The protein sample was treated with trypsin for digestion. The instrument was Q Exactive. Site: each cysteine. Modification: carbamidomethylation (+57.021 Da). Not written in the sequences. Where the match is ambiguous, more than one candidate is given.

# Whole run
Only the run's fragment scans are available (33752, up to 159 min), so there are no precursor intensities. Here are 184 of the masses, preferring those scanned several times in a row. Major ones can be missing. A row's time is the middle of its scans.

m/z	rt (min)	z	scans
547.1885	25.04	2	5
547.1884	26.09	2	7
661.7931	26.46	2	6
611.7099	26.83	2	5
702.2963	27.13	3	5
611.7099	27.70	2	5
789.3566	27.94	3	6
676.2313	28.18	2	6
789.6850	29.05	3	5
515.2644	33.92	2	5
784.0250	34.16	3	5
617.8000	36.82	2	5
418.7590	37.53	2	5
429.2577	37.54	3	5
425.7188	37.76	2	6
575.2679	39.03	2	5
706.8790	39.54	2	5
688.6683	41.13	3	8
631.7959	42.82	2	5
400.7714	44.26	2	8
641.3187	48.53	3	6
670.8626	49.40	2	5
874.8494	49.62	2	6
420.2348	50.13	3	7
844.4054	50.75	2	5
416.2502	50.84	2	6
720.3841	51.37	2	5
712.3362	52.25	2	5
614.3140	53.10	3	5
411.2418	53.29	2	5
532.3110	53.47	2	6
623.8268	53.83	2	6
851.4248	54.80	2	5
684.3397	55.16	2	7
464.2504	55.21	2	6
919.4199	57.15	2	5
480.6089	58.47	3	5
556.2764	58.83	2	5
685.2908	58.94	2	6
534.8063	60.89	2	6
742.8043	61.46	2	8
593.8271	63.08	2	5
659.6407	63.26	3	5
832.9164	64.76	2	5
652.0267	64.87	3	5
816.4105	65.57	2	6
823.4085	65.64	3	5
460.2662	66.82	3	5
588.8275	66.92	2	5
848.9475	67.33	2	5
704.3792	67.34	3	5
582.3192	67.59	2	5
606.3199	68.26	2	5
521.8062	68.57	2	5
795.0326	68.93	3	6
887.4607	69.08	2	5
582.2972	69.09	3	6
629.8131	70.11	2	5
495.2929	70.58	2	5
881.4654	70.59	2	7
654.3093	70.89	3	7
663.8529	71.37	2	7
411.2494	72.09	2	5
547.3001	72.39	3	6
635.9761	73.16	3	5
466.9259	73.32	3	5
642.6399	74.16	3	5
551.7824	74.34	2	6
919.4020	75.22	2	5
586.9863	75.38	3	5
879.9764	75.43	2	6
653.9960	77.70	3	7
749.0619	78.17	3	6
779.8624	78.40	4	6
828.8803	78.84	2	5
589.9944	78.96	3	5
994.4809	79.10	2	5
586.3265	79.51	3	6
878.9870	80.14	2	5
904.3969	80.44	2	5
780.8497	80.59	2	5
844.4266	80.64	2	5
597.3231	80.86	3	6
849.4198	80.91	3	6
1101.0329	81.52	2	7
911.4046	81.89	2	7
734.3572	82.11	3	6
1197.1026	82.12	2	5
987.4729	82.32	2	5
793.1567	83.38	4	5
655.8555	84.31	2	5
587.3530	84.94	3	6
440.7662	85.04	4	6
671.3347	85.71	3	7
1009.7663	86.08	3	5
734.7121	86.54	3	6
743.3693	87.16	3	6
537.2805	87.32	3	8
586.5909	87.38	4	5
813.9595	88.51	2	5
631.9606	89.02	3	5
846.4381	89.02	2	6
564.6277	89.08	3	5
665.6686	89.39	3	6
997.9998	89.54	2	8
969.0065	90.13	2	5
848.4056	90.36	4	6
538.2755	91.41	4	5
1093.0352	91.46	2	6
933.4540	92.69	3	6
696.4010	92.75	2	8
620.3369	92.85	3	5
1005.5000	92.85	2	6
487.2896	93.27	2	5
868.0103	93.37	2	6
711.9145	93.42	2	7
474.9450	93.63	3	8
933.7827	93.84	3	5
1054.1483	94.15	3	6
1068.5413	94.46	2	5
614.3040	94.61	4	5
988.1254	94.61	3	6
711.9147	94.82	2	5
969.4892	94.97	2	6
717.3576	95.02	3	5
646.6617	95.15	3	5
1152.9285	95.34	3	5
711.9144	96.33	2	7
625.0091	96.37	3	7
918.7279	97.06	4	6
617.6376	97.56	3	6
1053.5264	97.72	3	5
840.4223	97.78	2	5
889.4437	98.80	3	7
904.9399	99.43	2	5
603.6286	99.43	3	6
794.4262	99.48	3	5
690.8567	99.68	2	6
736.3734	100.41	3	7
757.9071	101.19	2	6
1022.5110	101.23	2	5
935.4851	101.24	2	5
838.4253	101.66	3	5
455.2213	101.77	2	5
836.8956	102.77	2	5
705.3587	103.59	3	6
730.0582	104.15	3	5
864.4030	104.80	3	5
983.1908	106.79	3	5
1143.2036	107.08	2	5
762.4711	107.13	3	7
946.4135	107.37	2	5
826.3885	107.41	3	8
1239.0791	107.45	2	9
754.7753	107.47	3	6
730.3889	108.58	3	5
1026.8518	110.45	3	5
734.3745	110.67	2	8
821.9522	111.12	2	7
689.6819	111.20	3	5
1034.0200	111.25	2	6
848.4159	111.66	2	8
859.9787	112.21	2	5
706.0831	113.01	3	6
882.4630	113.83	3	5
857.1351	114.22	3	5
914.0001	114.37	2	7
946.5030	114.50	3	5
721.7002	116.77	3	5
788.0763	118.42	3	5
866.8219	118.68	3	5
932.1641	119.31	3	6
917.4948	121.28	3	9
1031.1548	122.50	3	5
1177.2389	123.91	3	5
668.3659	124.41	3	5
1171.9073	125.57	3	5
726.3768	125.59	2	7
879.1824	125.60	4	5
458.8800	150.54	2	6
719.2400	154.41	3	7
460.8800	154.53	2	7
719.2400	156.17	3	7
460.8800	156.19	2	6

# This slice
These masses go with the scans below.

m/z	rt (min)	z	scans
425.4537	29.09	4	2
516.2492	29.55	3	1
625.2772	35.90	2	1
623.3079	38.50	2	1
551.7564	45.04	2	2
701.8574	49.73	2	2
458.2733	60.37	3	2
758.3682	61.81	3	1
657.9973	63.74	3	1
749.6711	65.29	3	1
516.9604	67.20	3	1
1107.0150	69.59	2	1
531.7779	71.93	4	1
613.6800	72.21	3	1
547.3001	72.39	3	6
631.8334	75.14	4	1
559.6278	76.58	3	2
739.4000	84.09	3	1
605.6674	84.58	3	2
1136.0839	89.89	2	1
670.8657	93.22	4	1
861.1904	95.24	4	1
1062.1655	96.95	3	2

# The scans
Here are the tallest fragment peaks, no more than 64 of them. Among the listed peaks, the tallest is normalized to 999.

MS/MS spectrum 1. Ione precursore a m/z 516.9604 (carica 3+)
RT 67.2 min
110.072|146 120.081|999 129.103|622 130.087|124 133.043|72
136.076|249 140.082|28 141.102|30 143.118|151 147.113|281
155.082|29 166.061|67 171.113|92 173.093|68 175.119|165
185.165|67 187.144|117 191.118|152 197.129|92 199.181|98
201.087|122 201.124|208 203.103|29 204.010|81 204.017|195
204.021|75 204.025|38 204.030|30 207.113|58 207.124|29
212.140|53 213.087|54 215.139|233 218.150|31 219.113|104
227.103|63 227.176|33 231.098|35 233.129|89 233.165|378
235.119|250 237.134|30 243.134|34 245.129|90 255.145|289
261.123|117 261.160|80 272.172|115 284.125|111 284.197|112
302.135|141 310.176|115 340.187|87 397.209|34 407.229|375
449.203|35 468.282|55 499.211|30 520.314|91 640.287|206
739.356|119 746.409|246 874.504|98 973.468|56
Interpretation: IFAETLKPEIPYK
Conf.: secure, 99%
Ion assignments:
| m/z | ion |
|---|---|
| 147.113 | y1 +K |
| 310.176 | y2 +Y |
| 407.229 | y3 +P |
| 520.314 | y4 +I |
| 746.409 | y6 +PE |
| 874.504 | y7 +K |
| 261.160 | b2 +IF |
| 129.103 | y1-H2O |
| 130.087 | y1-NH3 |
| 233.165 | a2 |
| 284.125 | internal AET-H2O |
| 302.135 | internal AET |
| 340.187 | internal PEI |
| 449.203 | internal FAET |
| 468.282 | internal LKPE |
| 120.081 | imm F |
| 136.076 | imm Y |

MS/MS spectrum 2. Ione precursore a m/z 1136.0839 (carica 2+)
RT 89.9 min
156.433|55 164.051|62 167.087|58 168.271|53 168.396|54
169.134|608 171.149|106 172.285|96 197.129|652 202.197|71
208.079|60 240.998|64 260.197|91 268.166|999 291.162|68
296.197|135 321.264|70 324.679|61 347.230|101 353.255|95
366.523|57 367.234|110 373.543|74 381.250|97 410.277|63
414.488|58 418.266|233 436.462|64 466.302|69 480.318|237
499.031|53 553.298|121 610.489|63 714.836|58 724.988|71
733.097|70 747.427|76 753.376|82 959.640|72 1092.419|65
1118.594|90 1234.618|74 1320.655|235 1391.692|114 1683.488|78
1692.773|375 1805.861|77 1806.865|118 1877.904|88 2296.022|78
Interpretation: VVPVALGDEASDEELSEIASLK
Conf.: probable, 90%
Ion assignments:
| m/z | ion |
|---|---|
| 260.197 | y2 +LK |
| 347.230 | y3 +S |
| 418.266 | y4 +A |
| 747.427 | y7 +SEI |
| 1118.594 | y10 +EEL |
| 1320.655 | y12 +SD |
| 1391.692 | y13 +A |
| 1692.773 | y16 +GDE |
| 1805.861 | y17 +L |
| 296.197 | b3 +VVP |
| 466.302 | b5 +VA |
| 171.149 | a2 |
| 268.166 | internal PVA |
| 367.234 | internal VPVA |
| 381.250 | internal PVAL |
| 553.298 | internal PVALGD |
| 1806.865 | y17 M+1 |

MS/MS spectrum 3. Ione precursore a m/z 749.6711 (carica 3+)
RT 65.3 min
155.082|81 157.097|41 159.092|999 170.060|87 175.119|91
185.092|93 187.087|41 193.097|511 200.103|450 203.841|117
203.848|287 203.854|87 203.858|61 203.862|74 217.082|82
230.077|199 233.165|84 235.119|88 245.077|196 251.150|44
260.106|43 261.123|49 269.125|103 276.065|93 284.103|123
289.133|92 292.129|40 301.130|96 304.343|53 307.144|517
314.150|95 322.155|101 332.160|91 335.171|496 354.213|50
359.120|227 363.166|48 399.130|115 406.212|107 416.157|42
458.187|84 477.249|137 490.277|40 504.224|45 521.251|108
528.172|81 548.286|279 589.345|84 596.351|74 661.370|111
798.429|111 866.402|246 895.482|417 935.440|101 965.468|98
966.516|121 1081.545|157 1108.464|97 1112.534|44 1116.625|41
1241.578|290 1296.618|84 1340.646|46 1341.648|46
Interpretation: AAGYWNDEVCDAPHIAAVCK
Conf.: secure, 99%
Ion assignments:
| m/z | ion |
|---|---|
| 307.144 | y2 +CK |
| 406.212 | y3 +V |
| 477.249 | y4 +A |
| 548.286 | y5 +A |
| 661.370 | y6 +I |
| 798.429 | y7 +H |
| 895.482 | y8 +P |
| 966.516 | y9 +A |
| 1081.545 | y10 +D |
| 1241.578 | y11 +C |
| 1340.646 | y12 +V |
| 200.103 | b3 +AAG |
| 363.166 | b4 +Y |
| 289.133 | y2-H2O |
| 335.171 | a4 |
| 217.082 | internal DE-CO |
| 230.077 | internal ND |
| 235.119 | internal PH |
| 245.077 | internal DE |
| 251.150 | internal HI |
| 260.106 | internal VC |
| 276.065 | internal CD |
| 292.129 | internal AGY |
| 301.130 | internal WN |
| 359.120 | internal NDE |
| 416.157 | internal WND |
| 458.187 | internal NDEV |
| 490.277 | internal PHIAA |
| 589.345 | internal PHIAAV |
| 159.092 | imm W |
| 1341.648 | y12 M+1 |
Further peaks fit a co-eluting peptide: TTPSFVAFNETER/2 at m/z 749.86, with y1 175.119, y7 866.402, b9 965.468, y9 1112.534, y11 1296.618

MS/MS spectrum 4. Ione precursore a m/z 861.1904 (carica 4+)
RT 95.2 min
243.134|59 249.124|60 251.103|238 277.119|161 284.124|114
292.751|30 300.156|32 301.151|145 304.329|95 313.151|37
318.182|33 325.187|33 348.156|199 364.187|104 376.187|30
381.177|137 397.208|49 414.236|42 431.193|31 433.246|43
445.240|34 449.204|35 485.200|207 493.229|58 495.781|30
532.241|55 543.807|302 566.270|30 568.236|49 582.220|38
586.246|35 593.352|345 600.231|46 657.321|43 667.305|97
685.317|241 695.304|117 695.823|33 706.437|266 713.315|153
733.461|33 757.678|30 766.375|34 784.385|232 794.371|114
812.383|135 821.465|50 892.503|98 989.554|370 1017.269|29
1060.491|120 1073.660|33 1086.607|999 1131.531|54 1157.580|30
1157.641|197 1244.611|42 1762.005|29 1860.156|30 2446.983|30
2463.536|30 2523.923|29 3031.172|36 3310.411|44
Interpretation: SYIEGYVPSQGDTVVFEAITQAPPADLPHALR
Conf.: probable, 90%
Ion assignments:
| m/z | ion |
|---|---|
| 593.352 | y5 |
| 706.437 | y6 +L |
| 821.465 | y7 +D |
| 892.503 | y8 +A |
| 989.554 | y9 +P |
| 1086.607 | y10 +P |
| 543.807 | y10²⁺ |
| 1157.641 | y11 +A |
| 251.103 | b2 +SY |
| 364.187 | b3 +I |
| 493.229 | b4 +E |
| 713.315 | b6 +GY |
| 812.383 | b7 +V |
| 532.241 | b5-H2O |
| 695.304 | b6-H2O |
| 794.371 | b7-H2O |
| 685.317 | a6 |
| 784.385 | a7 |
| 243.134 | internal IE |
| 249.124 | internal FE-CO |
| 277.119 | internal FE |
| 284.124 | internal PAD |
| 300.156 | internal IEG |
| 301.151 | internal TQA |
| 313.151 | internal PSQ |
| 348.156 | internal FEA |
| 376.187 | internal VFE |
| 381.177 | internal PPAD |
| 397.208 | internal PADL |
| 414.236 | internal AITQ |
| 449.204 | internal EGYV |
| 485.200 | internal PSQGD |
| 586.246 | internal PSQGDT |

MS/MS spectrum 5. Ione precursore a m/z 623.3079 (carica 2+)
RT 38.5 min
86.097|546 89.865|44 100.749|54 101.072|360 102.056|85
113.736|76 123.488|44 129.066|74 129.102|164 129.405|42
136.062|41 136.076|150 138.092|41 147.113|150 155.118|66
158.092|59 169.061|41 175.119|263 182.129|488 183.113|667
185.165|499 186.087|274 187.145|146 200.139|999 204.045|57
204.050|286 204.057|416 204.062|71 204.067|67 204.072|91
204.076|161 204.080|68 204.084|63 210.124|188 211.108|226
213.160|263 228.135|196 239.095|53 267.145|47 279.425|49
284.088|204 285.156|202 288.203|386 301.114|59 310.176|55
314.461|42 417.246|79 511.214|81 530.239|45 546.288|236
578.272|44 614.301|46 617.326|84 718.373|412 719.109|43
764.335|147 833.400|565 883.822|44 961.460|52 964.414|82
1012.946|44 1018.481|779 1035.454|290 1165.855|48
Interpretation: QVGQDTAEELR
Conf.: secure, 99%
Ion assignments:
| m/z | ion |
|---|---|
| 175.119 | y1 +R |
| 288.203 | y2 +L |
| 417.246 | y3 +E |
| 546.288 | y4 +E |
| 617.326 | y5 +A |
| 718.373 | y6 +T |
| 833.400 | y7 +D |
| 961.460 | y8 +Q |
| 1018.481 | y9 +G |
| 228.135 | b2 +QV |
| 285.156 | b3 +G |
| 158.092 | y1-NH3 |
| 210.124 | b2-H2O |
| 211.108 | b2-NH3 |
| 267.145 | b3-H2O |
| 511.214 | b5-NH3 |
| 101.072 | a1 |
| 200.139 | a2 |
| 614.301 | precursor-H2O²⁺ |
| 186.087 | internal GQ |
| 301.114 | internal GQD |
| 86.097 | imm L/I |
| 102.056 | imm E |

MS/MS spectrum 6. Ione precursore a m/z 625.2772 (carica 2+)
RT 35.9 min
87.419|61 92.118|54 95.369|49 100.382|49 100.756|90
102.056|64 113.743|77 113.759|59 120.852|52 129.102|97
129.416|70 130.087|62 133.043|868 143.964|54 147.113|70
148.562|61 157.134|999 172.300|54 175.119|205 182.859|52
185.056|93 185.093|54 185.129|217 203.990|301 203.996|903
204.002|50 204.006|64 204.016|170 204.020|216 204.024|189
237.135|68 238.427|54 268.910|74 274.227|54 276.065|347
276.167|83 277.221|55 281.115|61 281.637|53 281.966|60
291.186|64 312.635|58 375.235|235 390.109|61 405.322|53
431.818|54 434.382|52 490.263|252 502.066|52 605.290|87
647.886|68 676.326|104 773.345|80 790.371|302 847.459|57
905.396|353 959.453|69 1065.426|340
Interpretation: not identified

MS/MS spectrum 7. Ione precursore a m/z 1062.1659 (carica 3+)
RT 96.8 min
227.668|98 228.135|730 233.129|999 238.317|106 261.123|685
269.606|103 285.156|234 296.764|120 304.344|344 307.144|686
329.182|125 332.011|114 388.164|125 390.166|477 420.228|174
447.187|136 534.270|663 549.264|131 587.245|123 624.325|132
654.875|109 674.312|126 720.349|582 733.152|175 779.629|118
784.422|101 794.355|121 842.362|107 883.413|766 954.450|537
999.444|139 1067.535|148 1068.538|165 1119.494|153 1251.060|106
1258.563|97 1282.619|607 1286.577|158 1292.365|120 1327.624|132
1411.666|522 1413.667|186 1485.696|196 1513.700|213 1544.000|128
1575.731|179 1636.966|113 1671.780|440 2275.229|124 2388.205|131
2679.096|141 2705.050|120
Interpretation: NLGNGFCVHTLGGWPYEGGTLAYWNLCK
Conf.: secure, 99%
Ion assignments:
| m/z | ion |
|---|---|
| 307.144 | y2 +CK |
| 420.228 | y3 +L |
| 534.270 | y4 +N |
| 720.349 | y5 +W |
| 883.413 | y6 +Y |
| 954.450 | y7 +A |
| 1067.535 | y8 +L |
| 1282.619 | y11 +GGT |
| 1411.666 | y12 +E |
| 1671.780 | y14 +PY |
| 228.135 | b2 +NL |
| 285.156 | b3 +G |
| 999.444 | b9 |
| 1327.624 | b13 |
| 1513.700 | b14 +W |
| 1485.696 | a14 |
| 233.129 | internal PY-CO |
| 261.123 | internal PY |
| 329.182 | internal TLGG |
| 388.164 | internal NLC |
| 390.166 | internal PYE |
| 447.187 | internal PYEG |
| 1068.538 | y8 M+1 |

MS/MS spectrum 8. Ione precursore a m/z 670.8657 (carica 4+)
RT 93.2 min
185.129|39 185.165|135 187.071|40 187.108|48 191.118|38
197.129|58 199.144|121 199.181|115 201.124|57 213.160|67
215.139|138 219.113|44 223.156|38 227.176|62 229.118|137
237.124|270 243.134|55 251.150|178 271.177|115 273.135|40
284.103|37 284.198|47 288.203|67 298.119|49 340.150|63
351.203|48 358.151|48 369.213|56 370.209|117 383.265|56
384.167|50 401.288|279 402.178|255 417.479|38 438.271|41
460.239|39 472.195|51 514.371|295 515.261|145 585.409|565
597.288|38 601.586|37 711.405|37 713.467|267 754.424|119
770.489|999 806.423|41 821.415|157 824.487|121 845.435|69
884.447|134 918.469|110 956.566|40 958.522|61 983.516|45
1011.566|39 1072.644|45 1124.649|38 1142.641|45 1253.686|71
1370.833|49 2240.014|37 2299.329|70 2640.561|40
Interpretation: TYHLKPGTLIEWGNNWGQAILIR
Conf.: secure, 99%
Ion assignments:
| m/z | ion |
|---|---|
| 288.203 | y2 +IR |
| 401.288 | y3 +L |
| 514.371 | y4 +I |
| 585.409 | y5 +A |
| 713.467 | y6 +Q |
| 770.489 | y7 +G |
| 956.566 | y8 +W |
| 402.178 | b3 +TYH |
| 515.261 | b4 +L |
| 1011.566 | b9 |
| 1124.649 | b10 +I |
| 1253.686 | b11 +E |
| 271.177 | y2-NH3 |
| 384.167 | b3-H2O |
| 237.124 | a2 |
| 185.129 | internal AI |
| 197.129 | internal TL-H2O |
| 199.181 | internal LI-CO |
| 215.139 | internal TL |
| 223.156 | internal HL-CO |
| 227.176 | internal LI |
| 243.134 | internal IE |
| 251.150 | internal HL |
| 358.151 | internal WGN |
| 369.213 | internal PGTL |
| 370.209 | internal GQAI |
| 472.195 | internal WGNN |

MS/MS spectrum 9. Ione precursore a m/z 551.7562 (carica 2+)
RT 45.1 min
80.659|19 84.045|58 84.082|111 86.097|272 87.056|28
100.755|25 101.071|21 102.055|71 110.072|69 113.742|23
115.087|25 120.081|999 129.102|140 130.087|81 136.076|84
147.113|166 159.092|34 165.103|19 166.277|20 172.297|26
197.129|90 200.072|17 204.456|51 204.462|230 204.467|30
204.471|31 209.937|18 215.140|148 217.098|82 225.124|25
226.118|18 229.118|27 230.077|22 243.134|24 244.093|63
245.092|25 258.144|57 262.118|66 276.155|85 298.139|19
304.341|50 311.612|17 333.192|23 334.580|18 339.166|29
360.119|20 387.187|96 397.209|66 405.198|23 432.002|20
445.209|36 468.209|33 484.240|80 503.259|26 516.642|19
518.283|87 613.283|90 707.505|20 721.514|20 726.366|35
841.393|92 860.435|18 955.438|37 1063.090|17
Interpretation: FNDLESSYK
Conf.: secure, 99%
Ion assignments:
| m/z | ion |
|---|---|
| 147.113 | y1 +K |
| 397.209 | y3 +SY |
| 484.240 | y4 +S |
| 613.283 | y5 +E |
| 726.366 | y6 +L |
| 841.393 | y7 +D |
| 955.438 | y8 +N |
| 262.118 | b2 +FN |
| 129.102 | y1-H2O |
| 130.087 | y1-NH3 |
| 298.139 | y5-H2O²⁺ |
| 245.092 | b2-NH3 |
| 360.119 | b3-NH3 |
| 215.140 | internal LE-CO |
| 225.124 | internal LE-H2O |
| 229.118 | internal DL |
| 230.077 | internal ND |
| 243.134 | internal LE |
| 84.045 | imm E-H2O |
| 84.082 | imm K-NH3 |
| 86.097 | imm L/I |
| 87.056 | imm N |
| 102.055 | imm E |
| 120.081 | imm F |
| 136.076 | imm Y |

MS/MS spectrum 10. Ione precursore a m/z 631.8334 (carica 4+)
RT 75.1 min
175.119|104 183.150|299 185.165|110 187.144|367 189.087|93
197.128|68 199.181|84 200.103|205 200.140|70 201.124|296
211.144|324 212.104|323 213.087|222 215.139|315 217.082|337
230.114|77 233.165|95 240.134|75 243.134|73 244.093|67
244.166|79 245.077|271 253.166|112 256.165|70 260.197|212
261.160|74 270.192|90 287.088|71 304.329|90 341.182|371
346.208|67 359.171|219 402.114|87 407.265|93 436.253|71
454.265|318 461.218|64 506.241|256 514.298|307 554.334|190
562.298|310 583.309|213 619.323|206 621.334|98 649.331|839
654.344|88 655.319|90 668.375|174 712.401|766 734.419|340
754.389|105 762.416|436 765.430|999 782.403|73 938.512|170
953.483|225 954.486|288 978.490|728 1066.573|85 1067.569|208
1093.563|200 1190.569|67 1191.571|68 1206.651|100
Interpretation: IRYESITDPDKIEAQPNFFIK
Conf.: secure, 99%
Ion assignments:
| m/z | ion |
|---|---|
| 260.197 | y2 +IK |
| 407.265 | y3 +F |
| 554.334 | y4 +F |
| 668.375 | y5 +N |
| 765.430 | y6 +P |
| 1093.563 | y9 +EAQ |
| 1206.651 | y10 +I |
| 270.192 | b2 +IR |
| 562.298 | b4 +YE |
| 649.331 | b5 +S |
| 762.416 | b6 +I |
| 978.490 | b8 +TD |
| 1190.569 | b10 +PD |
| 253.166 | b2-NH3 |
| 621.334 | a5 |
| 734.419 | a6 |
| 341.182 | internal PDK |
| 359.171 | internal PNF |
| 454.265 | internal PDKI |
| 506.241 | internal PNFF |
| 583.309 | internal PDKIE |
| 619.323 | internal PNFFI |
| 654.344 | internal PDKIEA |
| 1191.571 | b10 M+1 |

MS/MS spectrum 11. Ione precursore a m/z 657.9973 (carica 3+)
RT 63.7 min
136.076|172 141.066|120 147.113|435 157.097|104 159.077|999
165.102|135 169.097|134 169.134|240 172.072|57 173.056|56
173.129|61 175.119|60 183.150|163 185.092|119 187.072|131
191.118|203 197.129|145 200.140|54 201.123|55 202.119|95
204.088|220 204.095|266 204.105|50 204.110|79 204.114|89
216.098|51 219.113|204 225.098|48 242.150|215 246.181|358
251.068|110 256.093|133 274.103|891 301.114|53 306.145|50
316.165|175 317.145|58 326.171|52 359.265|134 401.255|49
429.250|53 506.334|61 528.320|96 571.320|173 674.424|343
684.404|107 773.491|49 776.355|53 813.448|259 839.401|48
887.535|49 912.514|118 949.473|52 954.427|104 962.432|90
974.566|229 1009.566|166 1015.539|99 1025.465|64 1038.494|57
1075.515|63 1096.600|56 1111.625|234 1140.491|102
Interpretation: TGDADSSNIHSNVPAFLVK
Conf.: secure, 99%
Ion assignments:
| m/z | ion |
|---|---|
| 147.113 | y1 +K |
| 246.181 | y2 +V |
| 359.265 | y3 +L |
| 506.334 | y4 +F |
| 674.424 | y6 +PA |
| 773.491 | y7 +V |
| 887.535 | y8 +N |
| 974.566 | y9 +S |
| 1111.625 | y10 +H |
| 159.077 | b2 +TG |
| 274.103 | b3 +D |
| 141.066 | b2-H2O |
| 256.093 | b3-H2O |
| 169.097 | internal PA |
| 169.134 | internal VP-CO |
| 173.056 | internal GD |
| 187.072 | internal DA |
| 191.118 | internal AF-CO |
| 197.129 | internal VP |
| 219.113 | internal AF |
| 225.098 | internal HS |
| 316.165 | internal PAF |
| 429.250 | internal PAFL |
| 528.320 | internal PAFLV |

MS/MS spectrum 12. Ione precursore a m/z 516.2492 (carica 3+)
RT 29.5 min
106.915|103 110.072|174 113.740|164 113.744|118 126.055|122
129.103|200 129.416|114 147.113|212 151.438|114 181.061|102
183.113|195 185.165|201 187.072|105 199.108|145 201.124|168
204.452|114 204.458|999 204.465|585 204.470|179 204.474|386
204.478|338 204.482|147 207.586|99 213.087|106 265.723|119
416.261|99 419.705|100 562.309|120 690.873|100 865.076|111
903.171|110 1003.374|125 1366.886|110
Interpretation: unidentified

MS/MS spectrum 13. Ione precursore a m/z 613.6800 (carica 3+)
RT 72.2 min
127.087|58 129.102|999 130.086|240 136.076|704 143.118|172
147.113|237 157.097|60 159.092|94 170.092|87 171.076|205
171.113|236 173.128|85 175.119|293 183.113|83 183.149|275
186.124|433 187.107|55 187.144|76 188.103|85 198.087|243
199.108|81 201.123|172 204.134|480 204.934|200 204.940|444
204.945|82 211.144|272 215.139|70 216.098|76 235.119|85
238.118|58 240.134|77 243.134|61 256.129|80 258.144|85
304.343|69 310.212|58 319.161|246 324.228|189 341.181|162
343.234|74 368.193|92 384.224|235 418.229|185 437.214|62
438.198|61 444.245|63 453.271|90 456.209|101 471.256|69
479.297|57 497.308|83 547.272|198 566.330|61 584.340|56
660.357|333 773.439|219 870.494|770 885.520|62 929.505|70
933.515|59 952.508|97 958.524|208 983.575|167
Interpretation: QSGLSPTGKLPLLEVDGK
Conf.: secure, 99%
Ion assignments:
| m/z | ion |
|---|---|
| 147.113 | y1 +K |
| 204.134 | y2 +G |
| 319.161 | y3 +D |
| 418.229 | y4 +V |
| 547.272 | y5 +E |
| 660.357 | y6 +L |
| 773.439 | y7 +L |
| 870.494 | y8 +P |
| 983.575 | y9 +L |
| 216.098 | b2 +QS |
| 129.102 | y1-H2O |
| 130.086 | y1-NH3 |
| 186.124 | y2-H2O |
| 187.107 | y2-NH3 |
| 198.087 | b2-H2O |
| 368.193 | b4-H2O |
| 456.209 | b5-NH3 |
| 952.508 | b10-NH3 |
| 188.103 | a2 |
| 238.118 | internal PTG-H2O |
| 240.134 | internal SGL-H2O |
| 256.129 | internal PTG |
| 258.144 | internal SGL |
| 324.228 | internal LPL |
| 384.224 | internal PTGK |
| 453.271 | internal PLLE |
| 497.308 | internal PTGKL |

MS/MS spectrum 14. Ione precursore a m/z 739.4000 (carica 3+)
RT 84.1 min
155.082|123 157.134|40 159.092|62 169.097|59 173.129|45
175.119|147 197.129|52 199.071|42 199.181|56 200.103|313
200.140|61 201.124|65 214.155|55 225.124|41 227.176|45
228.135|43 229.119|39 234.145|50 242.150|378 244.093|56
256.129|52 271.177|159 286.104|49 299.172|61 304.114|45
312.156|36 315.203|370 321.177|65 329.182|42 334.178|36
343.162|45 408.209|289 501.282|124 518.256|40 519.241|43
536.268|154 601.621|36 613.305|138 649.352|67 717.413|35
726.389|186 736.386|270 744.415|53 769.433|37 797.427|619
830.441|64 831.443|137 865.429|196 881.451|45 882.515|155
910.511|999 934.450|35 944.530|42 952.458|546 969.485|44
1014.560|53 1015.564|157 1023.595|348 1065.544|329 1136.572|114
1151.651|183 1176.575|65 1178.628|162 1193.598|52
Interpretation: NLRNDIALLQLSESIQSSSK
Conf.: secure, 99%
Ion assignments:
| m/z | ion |
|---|---|
| 234.145 | y2 +SK |
| 321.177 | y3 +S |
| 408.209 | y4 +S |
| 536.268 | y5 +Q |
| 649.352 | y6 +I |
| 736.386 | y7 +S |
| 865.429 | y8 +E |
| 952.458 | y9 +S |
| 1065.544 | y10 +L |
| 1193.598 | y11 +Q |
| 228.135 | b2 +NL |
| 613.305 | b5 +RND |
| 726.389 | b6 +I |
| 797.427 | b7 +A |
| 910.511 | b8 +L |
| 1023.595 | b9 +L |
| 1151.651 | b10 +Q |
| 518.256 | y5-H2O |
| 519.241 | y5-NH3 |
| 934.450 | y9-H2O |
| 1176.575 | y11-NH3 |
| 200.140 | a2 |
| 769.433 | a7 |
| 882.515 | a8 |
| 173.129 | internal LS-CO |
| 199.181 | internal LL-CO |
| 201.124 | internal LS |
| 214.155 | internal LQ-CO |
| 227.176 | internal LL |
| 229.119 | internal DI |
| 242.150 | internal LQ |
| 286.104 | internal SES-H2O |
| 304.114 | internal SES |
| 329.182 | internal QLS |
| 343.162 | internal NDI |
Further peaks fit a co-eluting peptide: AGAVYAISLEWPAK/2 at m/z 738.40, with b3 200.103, b4 299.172, y3 315.203, y4 501.282, y7 830.441, y9 1014.560

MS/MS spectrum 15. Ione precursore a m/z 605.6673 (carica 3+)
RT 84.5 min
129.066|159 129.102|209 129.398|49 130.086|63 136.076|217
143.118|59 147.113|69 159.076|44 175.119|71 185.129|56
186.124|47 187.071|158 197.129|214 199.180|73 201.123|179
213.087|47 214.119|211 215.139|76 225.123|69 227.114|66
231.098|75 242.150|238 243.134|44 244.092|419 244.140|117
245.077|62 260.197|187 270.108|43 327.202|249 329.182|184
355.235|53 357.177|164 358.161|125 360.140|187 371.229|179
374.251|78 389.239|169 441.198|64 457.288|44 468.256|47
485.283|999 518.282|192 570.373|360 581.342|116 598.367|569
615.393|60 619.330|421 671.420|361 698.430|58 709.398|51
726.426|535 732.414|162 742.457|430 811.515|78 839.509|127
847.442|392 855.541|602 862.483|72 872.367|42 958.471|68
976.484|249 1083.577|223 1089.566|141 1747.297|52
Interpretation: SRLQIQLEDITEELK
Conf.: secure, 99%
Ion assignments:
| m/z | ion |
|---|---|
| 147.113 | y1 +K |
| 260.197 | y2 +L |
| 389.239 | y3 +E |
| 518.282 | y4 +E |
| 619.330 | y5 +T |
| 732.414 | y6 +I |
| 847.442 | y7 +D |
| 976.484 | y8 +E |
| 1089.566 | y9 +L |
| 244.140 | b2 +SR |
| 485.283 | b4 +LQ |
| 598.367 | b5 +I |
| 726.426 | b6 +Q |
| 839.509 | b7 +L |
| 1083.577 | b9 +ED |
| 129.102 | y1-H2O |
| 130.086 | y1-NH3 |
| 371.229 | y3-H2O |
| 958.471 | y8-H2O |
| 227.114 | b2-NH3 |
| 468.256 | b4-NH3 |
| 581.342 | b5-NH3 |
| 709.398 | b6-NH3 |
| 457.288 | a4 |
| 570.373 | a5 |
| 698.430 | a6 |
| 811.515 | a7 |
| 197.129 | internal IT-H2O |
| 213.087 | internal TE-H2O |
| 215.139 | internal IT |
| 225.123 | internal LE-H2O |
| 231.098 | internal TE |
| 242.150 | internal LQ |
| 243.134 | internal LE |
| 245.077 | internal ED |
| 355.235 | internal LQI |
| 358.161 | internal LED |
| 360.140 | internal TEE |
Further peaks fit a co-eluting peptide: DAGIIAGLNVLR/2 at m/z 606.36, with y1 175.119, b2 187.071, b3 244.092, b4 357.177, y6 671.420, y7 742.457, y8 855.541

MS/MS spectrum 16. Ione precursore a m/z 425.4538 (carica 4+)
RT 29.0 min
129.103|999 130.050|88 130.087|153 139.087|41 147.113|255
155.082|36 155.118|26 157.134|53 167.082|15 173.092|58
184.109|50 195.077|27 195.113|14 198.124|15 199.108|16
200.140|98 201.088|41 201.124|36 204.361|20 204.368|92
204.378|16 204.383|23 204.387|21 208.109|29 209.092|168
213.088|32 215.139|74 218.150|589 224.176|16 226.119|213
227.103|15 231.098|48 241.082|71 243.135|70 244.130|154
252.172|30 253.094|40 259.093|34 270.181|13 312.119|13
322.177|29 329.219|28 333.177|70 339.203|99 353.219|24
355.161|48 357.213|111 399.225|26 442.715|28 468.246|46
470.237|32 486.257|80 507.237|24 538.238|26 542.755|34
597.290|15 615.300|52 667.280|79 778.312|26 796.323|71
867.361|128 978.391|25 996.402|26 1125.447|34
Interpretation: DKIEEAEEREHDAK
Conf.: secure, 99%
Ion assignments:
| m/z | ion |
|---|---|
| 147.113 | y1 +K |
| 218.150 | y2 +A |
| 333.177 | y3 +D |
| 470.237 | y4 +H |
| 442.715 | y7²⁺ +ERE |
| 507.237 | y8²⁺ +E |
| 542.755 | y9²⁺ +A |
| 244.130 | b2 +DK |
| 357.213 | b3 +I |
| 486.257 | b4 +E |
| 615.300 | b5 +E |
| 129.103 | y1-H2O |
| 130.087 | y1-NH3 |
| 200.140 | y2-H2O |
| 201.124 | y2-NH3 |
| 226.119 | b2-H2O |
| 227.103 | b2-NH3 |
| 339.203 | b3-H2O |
| 468.246 | b4-H2O |
| 597.290 | b5-H2O |
| 329.219 | a3 |
| 173.092 | internal EA-CO |
| 201.088 | internal EA |
| 215.139 | internal IE-CO |
| 231.098 | internal EE-CO |
| 241.082 | internal EE-H2O |
| 243.135 | internal IE |
| 253.094 | internal HD |
| 259.093 | internal EE |
| 538.238 | internal REHD |

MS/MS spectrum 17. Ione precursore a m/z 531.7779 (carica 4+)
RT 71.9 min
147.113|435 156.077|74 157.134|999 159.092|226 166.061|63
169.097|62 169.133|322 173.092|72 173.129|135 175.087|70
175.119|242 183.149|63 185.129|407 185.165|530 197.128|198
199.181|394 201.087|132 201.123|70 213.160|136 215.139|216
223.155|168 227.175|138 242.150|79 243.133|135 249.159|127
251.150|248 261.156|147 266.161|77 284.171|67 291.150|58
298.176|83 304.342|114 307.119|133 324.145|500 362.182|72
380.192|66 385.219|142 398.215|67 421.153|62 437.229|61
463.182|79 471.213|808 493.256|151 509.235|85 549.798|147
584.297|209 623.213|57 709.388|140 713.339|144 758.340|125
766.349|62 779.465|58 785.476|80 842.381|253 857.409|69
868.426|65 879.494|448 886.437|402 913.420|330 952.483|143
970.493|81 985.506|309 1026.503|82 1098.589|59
Interpretation: FWHIEEAIIVTDRETHK
Conf.: secure, 99%
Ion assignments:
| m/z | ion |
|---|---|
| 147.113 | y1 +K |
| 284.171 | y2 +H |
| 385.219 | y3 +T |
| 886.437 | y7 |
| 985.506 | y8 +V |
| 493.256 | y8²⁺ |
| 1098.589 | y9 +I |
| 549.798 | y9²⁺ |
| 471.213 | b3 +FWH |
| 584.297 | b4 +I |
| 713.339 | b5 +E |
| 842.381 | b6 +E |
| 913.420 | b7 +A |
| 1026.503 | b8 +I |
| 266.161 | y2-H2O |
| 868.426 | y7-H2O |
| 362.182 | internal HIE-H2O |
| 380.192 | internal HIE |
| 437.229 | internal WHI |
| 509.235 | internal HIEE |
| 159.092 | imm W |

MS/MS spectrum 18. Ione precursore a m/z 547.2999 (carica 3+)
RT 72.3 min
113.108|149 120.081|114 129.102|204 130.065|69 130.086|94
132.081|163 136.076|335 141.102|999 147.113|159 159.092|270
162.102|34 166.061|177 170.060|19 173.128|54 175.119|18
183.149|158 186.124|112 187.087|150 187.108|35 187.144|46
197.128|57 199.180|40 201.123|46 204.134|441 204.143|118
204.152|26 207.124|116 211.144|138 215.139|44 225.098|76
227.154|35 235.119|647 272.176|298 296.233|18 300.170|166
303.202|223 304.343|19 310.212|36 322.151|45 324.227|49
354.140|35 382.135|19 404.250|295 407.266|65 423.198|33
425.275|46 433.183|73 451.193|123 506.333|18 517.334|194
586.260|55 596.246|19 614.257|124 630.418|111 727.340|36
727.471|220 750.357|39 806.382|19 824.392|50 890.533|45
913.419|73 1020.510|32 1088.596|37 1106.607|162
Interpretation: IWPHSEYPLITVGK
Conf.: secure, 99%
Ion assignments:
| m/z | ion |
|---|---|
| 147.113 | y1 +K |
| 204.134 | y2 +G |
| 303.202 | y3 +V |
| 404.250 | y4 +T |
| 517.334 | y5 +I |
| 630.418 | y6 +L |
| 727.471 | y7 +P |
| 890.533 | y8 +Y |
| 1106.607 | y10 +SE |
| 300.170 | b2 +IW |
| 750.357 | b6 |
| 913.419 | b7 +Y |
| 129.102 | y1-H2O |
| 130.086 | y1-NH3 |
| 186.124 | y2-H2O |
| 187.108 | y2-NH3 |
| 1088.596 | y10-H2O |
| 272.176 | a2 |
| 173.128 | internal TV-CO |
| 183.149 | internal PL-CO |
| 187.144 | internal IT-CO |
| 197.128 | internal IT-H2O |
| 201.123 | internal TV |
| 207.124 | internal PH-CO |
| 211.144 | internal PL |
| 215.139 | internal IT |
| 225.098 | internal HS |
| 235.119 | internal PH |
| 322.151 | internal PHS |
| 324.227 | internal PLI |
| 354.140 | internal HSE |
| 425.275 | internal PLIT |
| 451.193 | internal PHSE |
| 614.257 | internal PHSEY |
| 136.076 | imm Y |
| 159.092 | imm W |

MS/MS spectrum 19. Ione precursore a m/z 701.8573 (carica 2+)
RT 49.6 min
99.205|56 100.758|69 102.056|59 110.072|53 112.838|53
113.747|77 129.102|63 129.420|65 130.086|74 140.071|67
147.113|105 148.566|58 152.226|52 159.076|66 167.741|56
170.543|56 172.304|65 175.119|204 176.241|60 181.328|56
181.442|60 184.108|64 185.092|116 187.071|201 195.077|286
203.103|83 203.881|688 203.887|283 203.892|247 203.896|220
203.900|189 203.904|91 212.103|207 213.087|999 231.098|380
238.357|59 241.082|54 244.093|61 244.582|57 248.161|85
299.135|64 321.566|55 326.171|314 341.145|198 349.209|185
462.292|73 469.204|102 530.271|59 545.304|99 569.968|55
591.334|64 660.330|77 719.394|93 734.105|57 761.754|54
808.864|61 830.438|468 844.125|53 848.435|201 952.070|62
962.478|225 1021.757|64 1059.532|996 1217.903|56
Interpretation: ETLPNEQELTTK
Conf.: secure, 99%
Ion assignments:
| m/z | ion |
|---|---|
| 147.113 | y1 +K |
| 248.161 | y2 +T |
| 349.209 | y3 +T |
| 462.292 | y4 +L |
| 591.334 | y5 +E |
| 719.394 | y6 +Q |
| 848.435 | y7 +E |
| 962.478 | y8 +N |
| 1059.532 | y9 +P |
| 530.271 | y9²⁺ |
| 231.098 | b2 +ET |
| 129.102 | y1-H2O |
| 130.086 | y1-NH3 |
| 213.087 | b2-H2O |
| 326.171 | b3-H2O |
| 102.056 | a1 |
| 203.103 | a2 |
| 184.108 | internal PN-CO |
| 212.103 | internal PN |
| 244.093 | internal NE |
| 341.145 | internal PNE |
| 469.204 | internal PNEQ |

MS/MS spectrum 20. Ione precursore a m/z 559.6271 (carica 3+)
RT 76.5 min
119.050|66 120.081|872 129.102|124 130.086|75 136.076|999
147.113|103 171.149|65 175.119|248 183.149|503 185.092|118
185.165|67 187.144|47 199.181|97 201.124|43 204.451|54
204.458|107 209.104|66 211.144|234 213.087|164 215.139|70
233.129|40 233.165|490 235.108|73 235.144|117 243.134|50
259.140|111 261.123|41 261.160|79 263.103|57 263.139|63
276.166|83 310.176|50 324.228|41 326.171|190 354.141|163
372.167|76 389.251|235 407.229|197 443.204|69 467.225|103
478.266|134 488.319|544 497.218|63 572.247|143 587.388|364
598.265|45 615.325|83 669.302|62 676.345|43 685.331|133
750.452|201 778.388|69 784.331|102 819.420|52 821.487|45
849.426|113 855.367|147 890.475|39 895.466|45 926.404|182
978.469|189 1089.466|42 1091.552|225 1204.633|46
Interpretation: IFDPIIEAYHAPYK
Conf.: secure, 99%
Ion assignments:
| m/z | ion |
|---|---|
| 147.113 | y1 +K |
| 310.176 | y2 +Y |
| 407.229 | y3 +P |
| 478.266 | y4 +A |
| 615.325 | y5 +H |
| 778.388 | y6 +Y |
| 849.426 | y7 +A |
| 978.469 | y8 +E |
| 1091.552 | y9 +I |
| 1204.633 | y10 +I |
| 261.160 | b2 +IF |
| 129.102 | y1-H2O |
| 130.086 | y1-NH3 |
| 233.165 | a2 |
| 324.228 | internal PII |
| 326.171 | internal DPI |
| 372.167 | internal AYH |
| 443.204 | internal AYHA |
| 120.081 | imm F |
| 136.076 | imm Y |
Further peaks fit a co-eluting peptide: TDHIMADAAYVVLTR/3 at m/z 559.29, with y1 175.119, y2 276.166, b3 354.141, y3 389.251, b4 467.225, y4 488.319, y5 587.388, b5 598.265, b6 669.302, y6 750.452, b7 784.331, y7 821.487, b8 855.367, b9 926.404, b10 1089.466

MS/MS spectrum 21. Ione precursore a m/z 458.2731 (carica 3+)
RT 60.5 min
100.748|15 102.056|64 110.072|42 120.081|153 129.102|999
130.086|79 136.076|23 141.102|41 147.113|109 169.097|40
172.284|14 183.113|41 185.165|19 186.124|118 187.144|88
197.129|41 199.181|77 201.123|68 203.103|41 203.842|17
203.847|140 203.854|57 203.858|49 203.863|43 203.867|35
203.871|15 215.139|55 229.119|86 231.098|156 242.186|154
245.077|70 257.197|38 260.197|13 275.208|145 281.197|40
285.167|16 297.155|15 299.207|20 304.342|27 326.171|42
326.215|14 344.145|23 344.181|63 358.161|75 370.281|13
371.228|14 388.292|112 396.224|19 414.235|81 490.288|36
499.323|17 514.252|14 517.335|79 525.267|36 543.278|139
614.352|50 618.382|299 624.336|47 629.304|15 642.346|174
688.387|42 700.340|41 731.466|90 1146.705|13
Interpretation: GKLDEVITELKK
Conf.: secure, 99%
Ion assignments:
| m/z | ion |
|---|---|
| 147.113 | y1 +K |
| 275.208 | y2 +K |
| 388.292 | y3 +L |
| 517.335 | y4 +E |
| 618.382 | y5 +T |
| 731.466 | y6 +I |
| 186.124 | b2 +GK |
| 299.207 | b3 +L |
| 414.235 | b4 +D |
| 543.278 | b5 +E |
| 642.346 | b6 +V |
| 129.102 | y1-H2O |
| 130.086 | y1-NH3 |
| 257.197 | y2-H2O |
| 370.281 | y3-H2O |
| 499.323 | y4-H2O |
| 169.097 | b2-NH3 |
| 281.197 | b3-H2O |
| 141.102 | b3-H2O²⁺ |
| 396.224 | b4-H2O |
| 525.267 | b5-H2O |
| 624.336 | b6-H2O |
| 614.352 | a6 |
| 326.171 | internal ITE-H2O |
| 344.145 | internal DEV |
| 344.181 | internal ITE |
| 358.161 | internal LDE |
| 371.228 | internal ELK |
| 102.056 | imm E |

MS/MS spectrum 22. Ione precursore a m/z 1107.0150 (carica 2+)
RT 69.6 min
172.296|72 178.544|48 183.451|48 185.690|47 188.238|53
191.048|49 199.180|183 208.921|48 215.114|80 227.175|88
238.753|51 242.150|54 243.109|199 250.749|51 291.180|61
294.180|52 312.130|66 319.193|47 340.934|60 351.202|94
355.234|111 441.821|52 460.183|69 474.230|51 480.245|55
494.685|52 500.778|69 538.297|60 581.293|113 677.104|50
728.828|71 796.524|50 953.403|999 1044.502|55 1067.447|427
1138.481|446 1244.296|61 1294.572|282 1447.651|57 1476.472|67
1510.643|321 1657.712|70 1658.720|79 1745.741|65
Interpretation: ILQNSFTDGVANPCDTEGFK
Conf.: secure, 99%
Ion assignments:
| m/z | ion |
|---|---|
| 294.180 | y2 +FK |
| 351.202 | y3 +G |
| 480.245 | y4 +E |
| 581.293 | y5 +T |
| 953.403 | y8 +PCD |
| 1067.447 | y9 +N |
| 1138.481 | y10 +A |
| 1294.572 | y12 +GV |
| 1510.643 | y14 +TD |
| 1657.712 | y15 +F |
| 227.175 | b2 +IL |
| 355.234 | b3 +Q |
| 538.297 | b5-H2O |
| 199.180 | a2 |
| 215.114 | internal QN-CO |
| 242.150 | internal LQ |
| 243.109 | internal QN |
| 1658.720 | y15 M+1 |

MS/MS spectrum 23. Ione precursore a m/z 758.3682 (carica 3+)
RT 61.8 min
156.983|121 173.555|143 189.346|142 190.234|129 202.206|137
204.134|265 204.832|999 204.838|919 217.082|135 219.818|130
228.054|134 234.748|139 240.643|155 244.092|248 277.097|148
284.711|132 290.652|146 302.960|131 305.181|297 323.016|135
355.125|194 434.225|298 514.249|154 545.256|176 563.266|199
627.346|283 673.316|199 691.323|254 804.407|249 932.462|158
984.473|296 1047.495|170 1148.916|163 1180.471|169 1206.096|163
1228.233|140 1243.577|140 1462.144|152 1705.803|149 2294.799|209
Interpretation: KNLEAANQDLEDQIQEETGK
Conf.: secure, 99%
Ion assignments:
| m/z | ion |
|---|---|
| 204.134 | y2 +GK |
| 305.181 | y3 +T |
| 434.225 | y4 +E |
| 563.266 | y5 +E |
| 691.323 | y6 +Q |
| 804.407 | y7 +I |
| 932.462 | y8 +Q |
| 1047.495 | y9 +D |
| 627.346 | b6 |
| 984.473 | b9 +NQD |
| 545.256 | y5-H2O |
| 673.316 | y6-H2O |

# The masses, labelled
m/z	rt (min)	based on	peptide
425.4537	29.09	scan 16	DKIEEAEEREHDAK
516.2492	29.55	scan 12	no label
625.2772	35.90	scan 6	no label
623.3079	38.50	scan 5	QVGQDTAEELR
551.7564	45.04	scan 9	FNDLESSYK
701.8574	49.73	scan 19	ETLPNEQELTTK
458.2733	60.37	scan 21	GKLDEVITELKK
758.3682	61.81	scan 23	KNLEAANQDLEDQIQEETGK
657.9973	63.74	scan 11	TGDADSSNIHSNVPAFLVK
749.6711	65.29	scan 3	AAGYWNDEVCDAPHIAAVCK
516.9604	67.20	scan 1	IFAETLKPEIPYK
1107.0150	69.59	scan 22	ILQNSFTDGVANPCDTEGFK
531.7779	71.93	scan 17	FWHIEEAIIVTDRETHK
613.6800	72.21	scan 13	QSGLSPTGKLPLLEVDGK
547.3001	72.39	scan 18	IWPHSEYPLITVGK
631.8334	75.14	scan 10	IRYESITDPDKIEAQPNFFIK
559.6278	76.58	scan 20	IFDPIIEAYHAPYK
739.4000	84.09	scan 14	NLRNDIALLQLSESIQSSSK
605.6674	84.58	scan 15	SRLQIQLEDITEELK
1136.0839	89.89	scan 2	VVPVALGDEASDEELSEIASLK
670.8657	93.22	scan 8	TYHLKPGTLIEWGNNWGQAILIR
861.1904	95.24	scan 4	SYIEGYVPSQGDTVVFEAITQAPPADLPHALR
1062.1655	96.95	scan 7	NLGNGFCVHTLGGWPYEGGTLAYWNLCK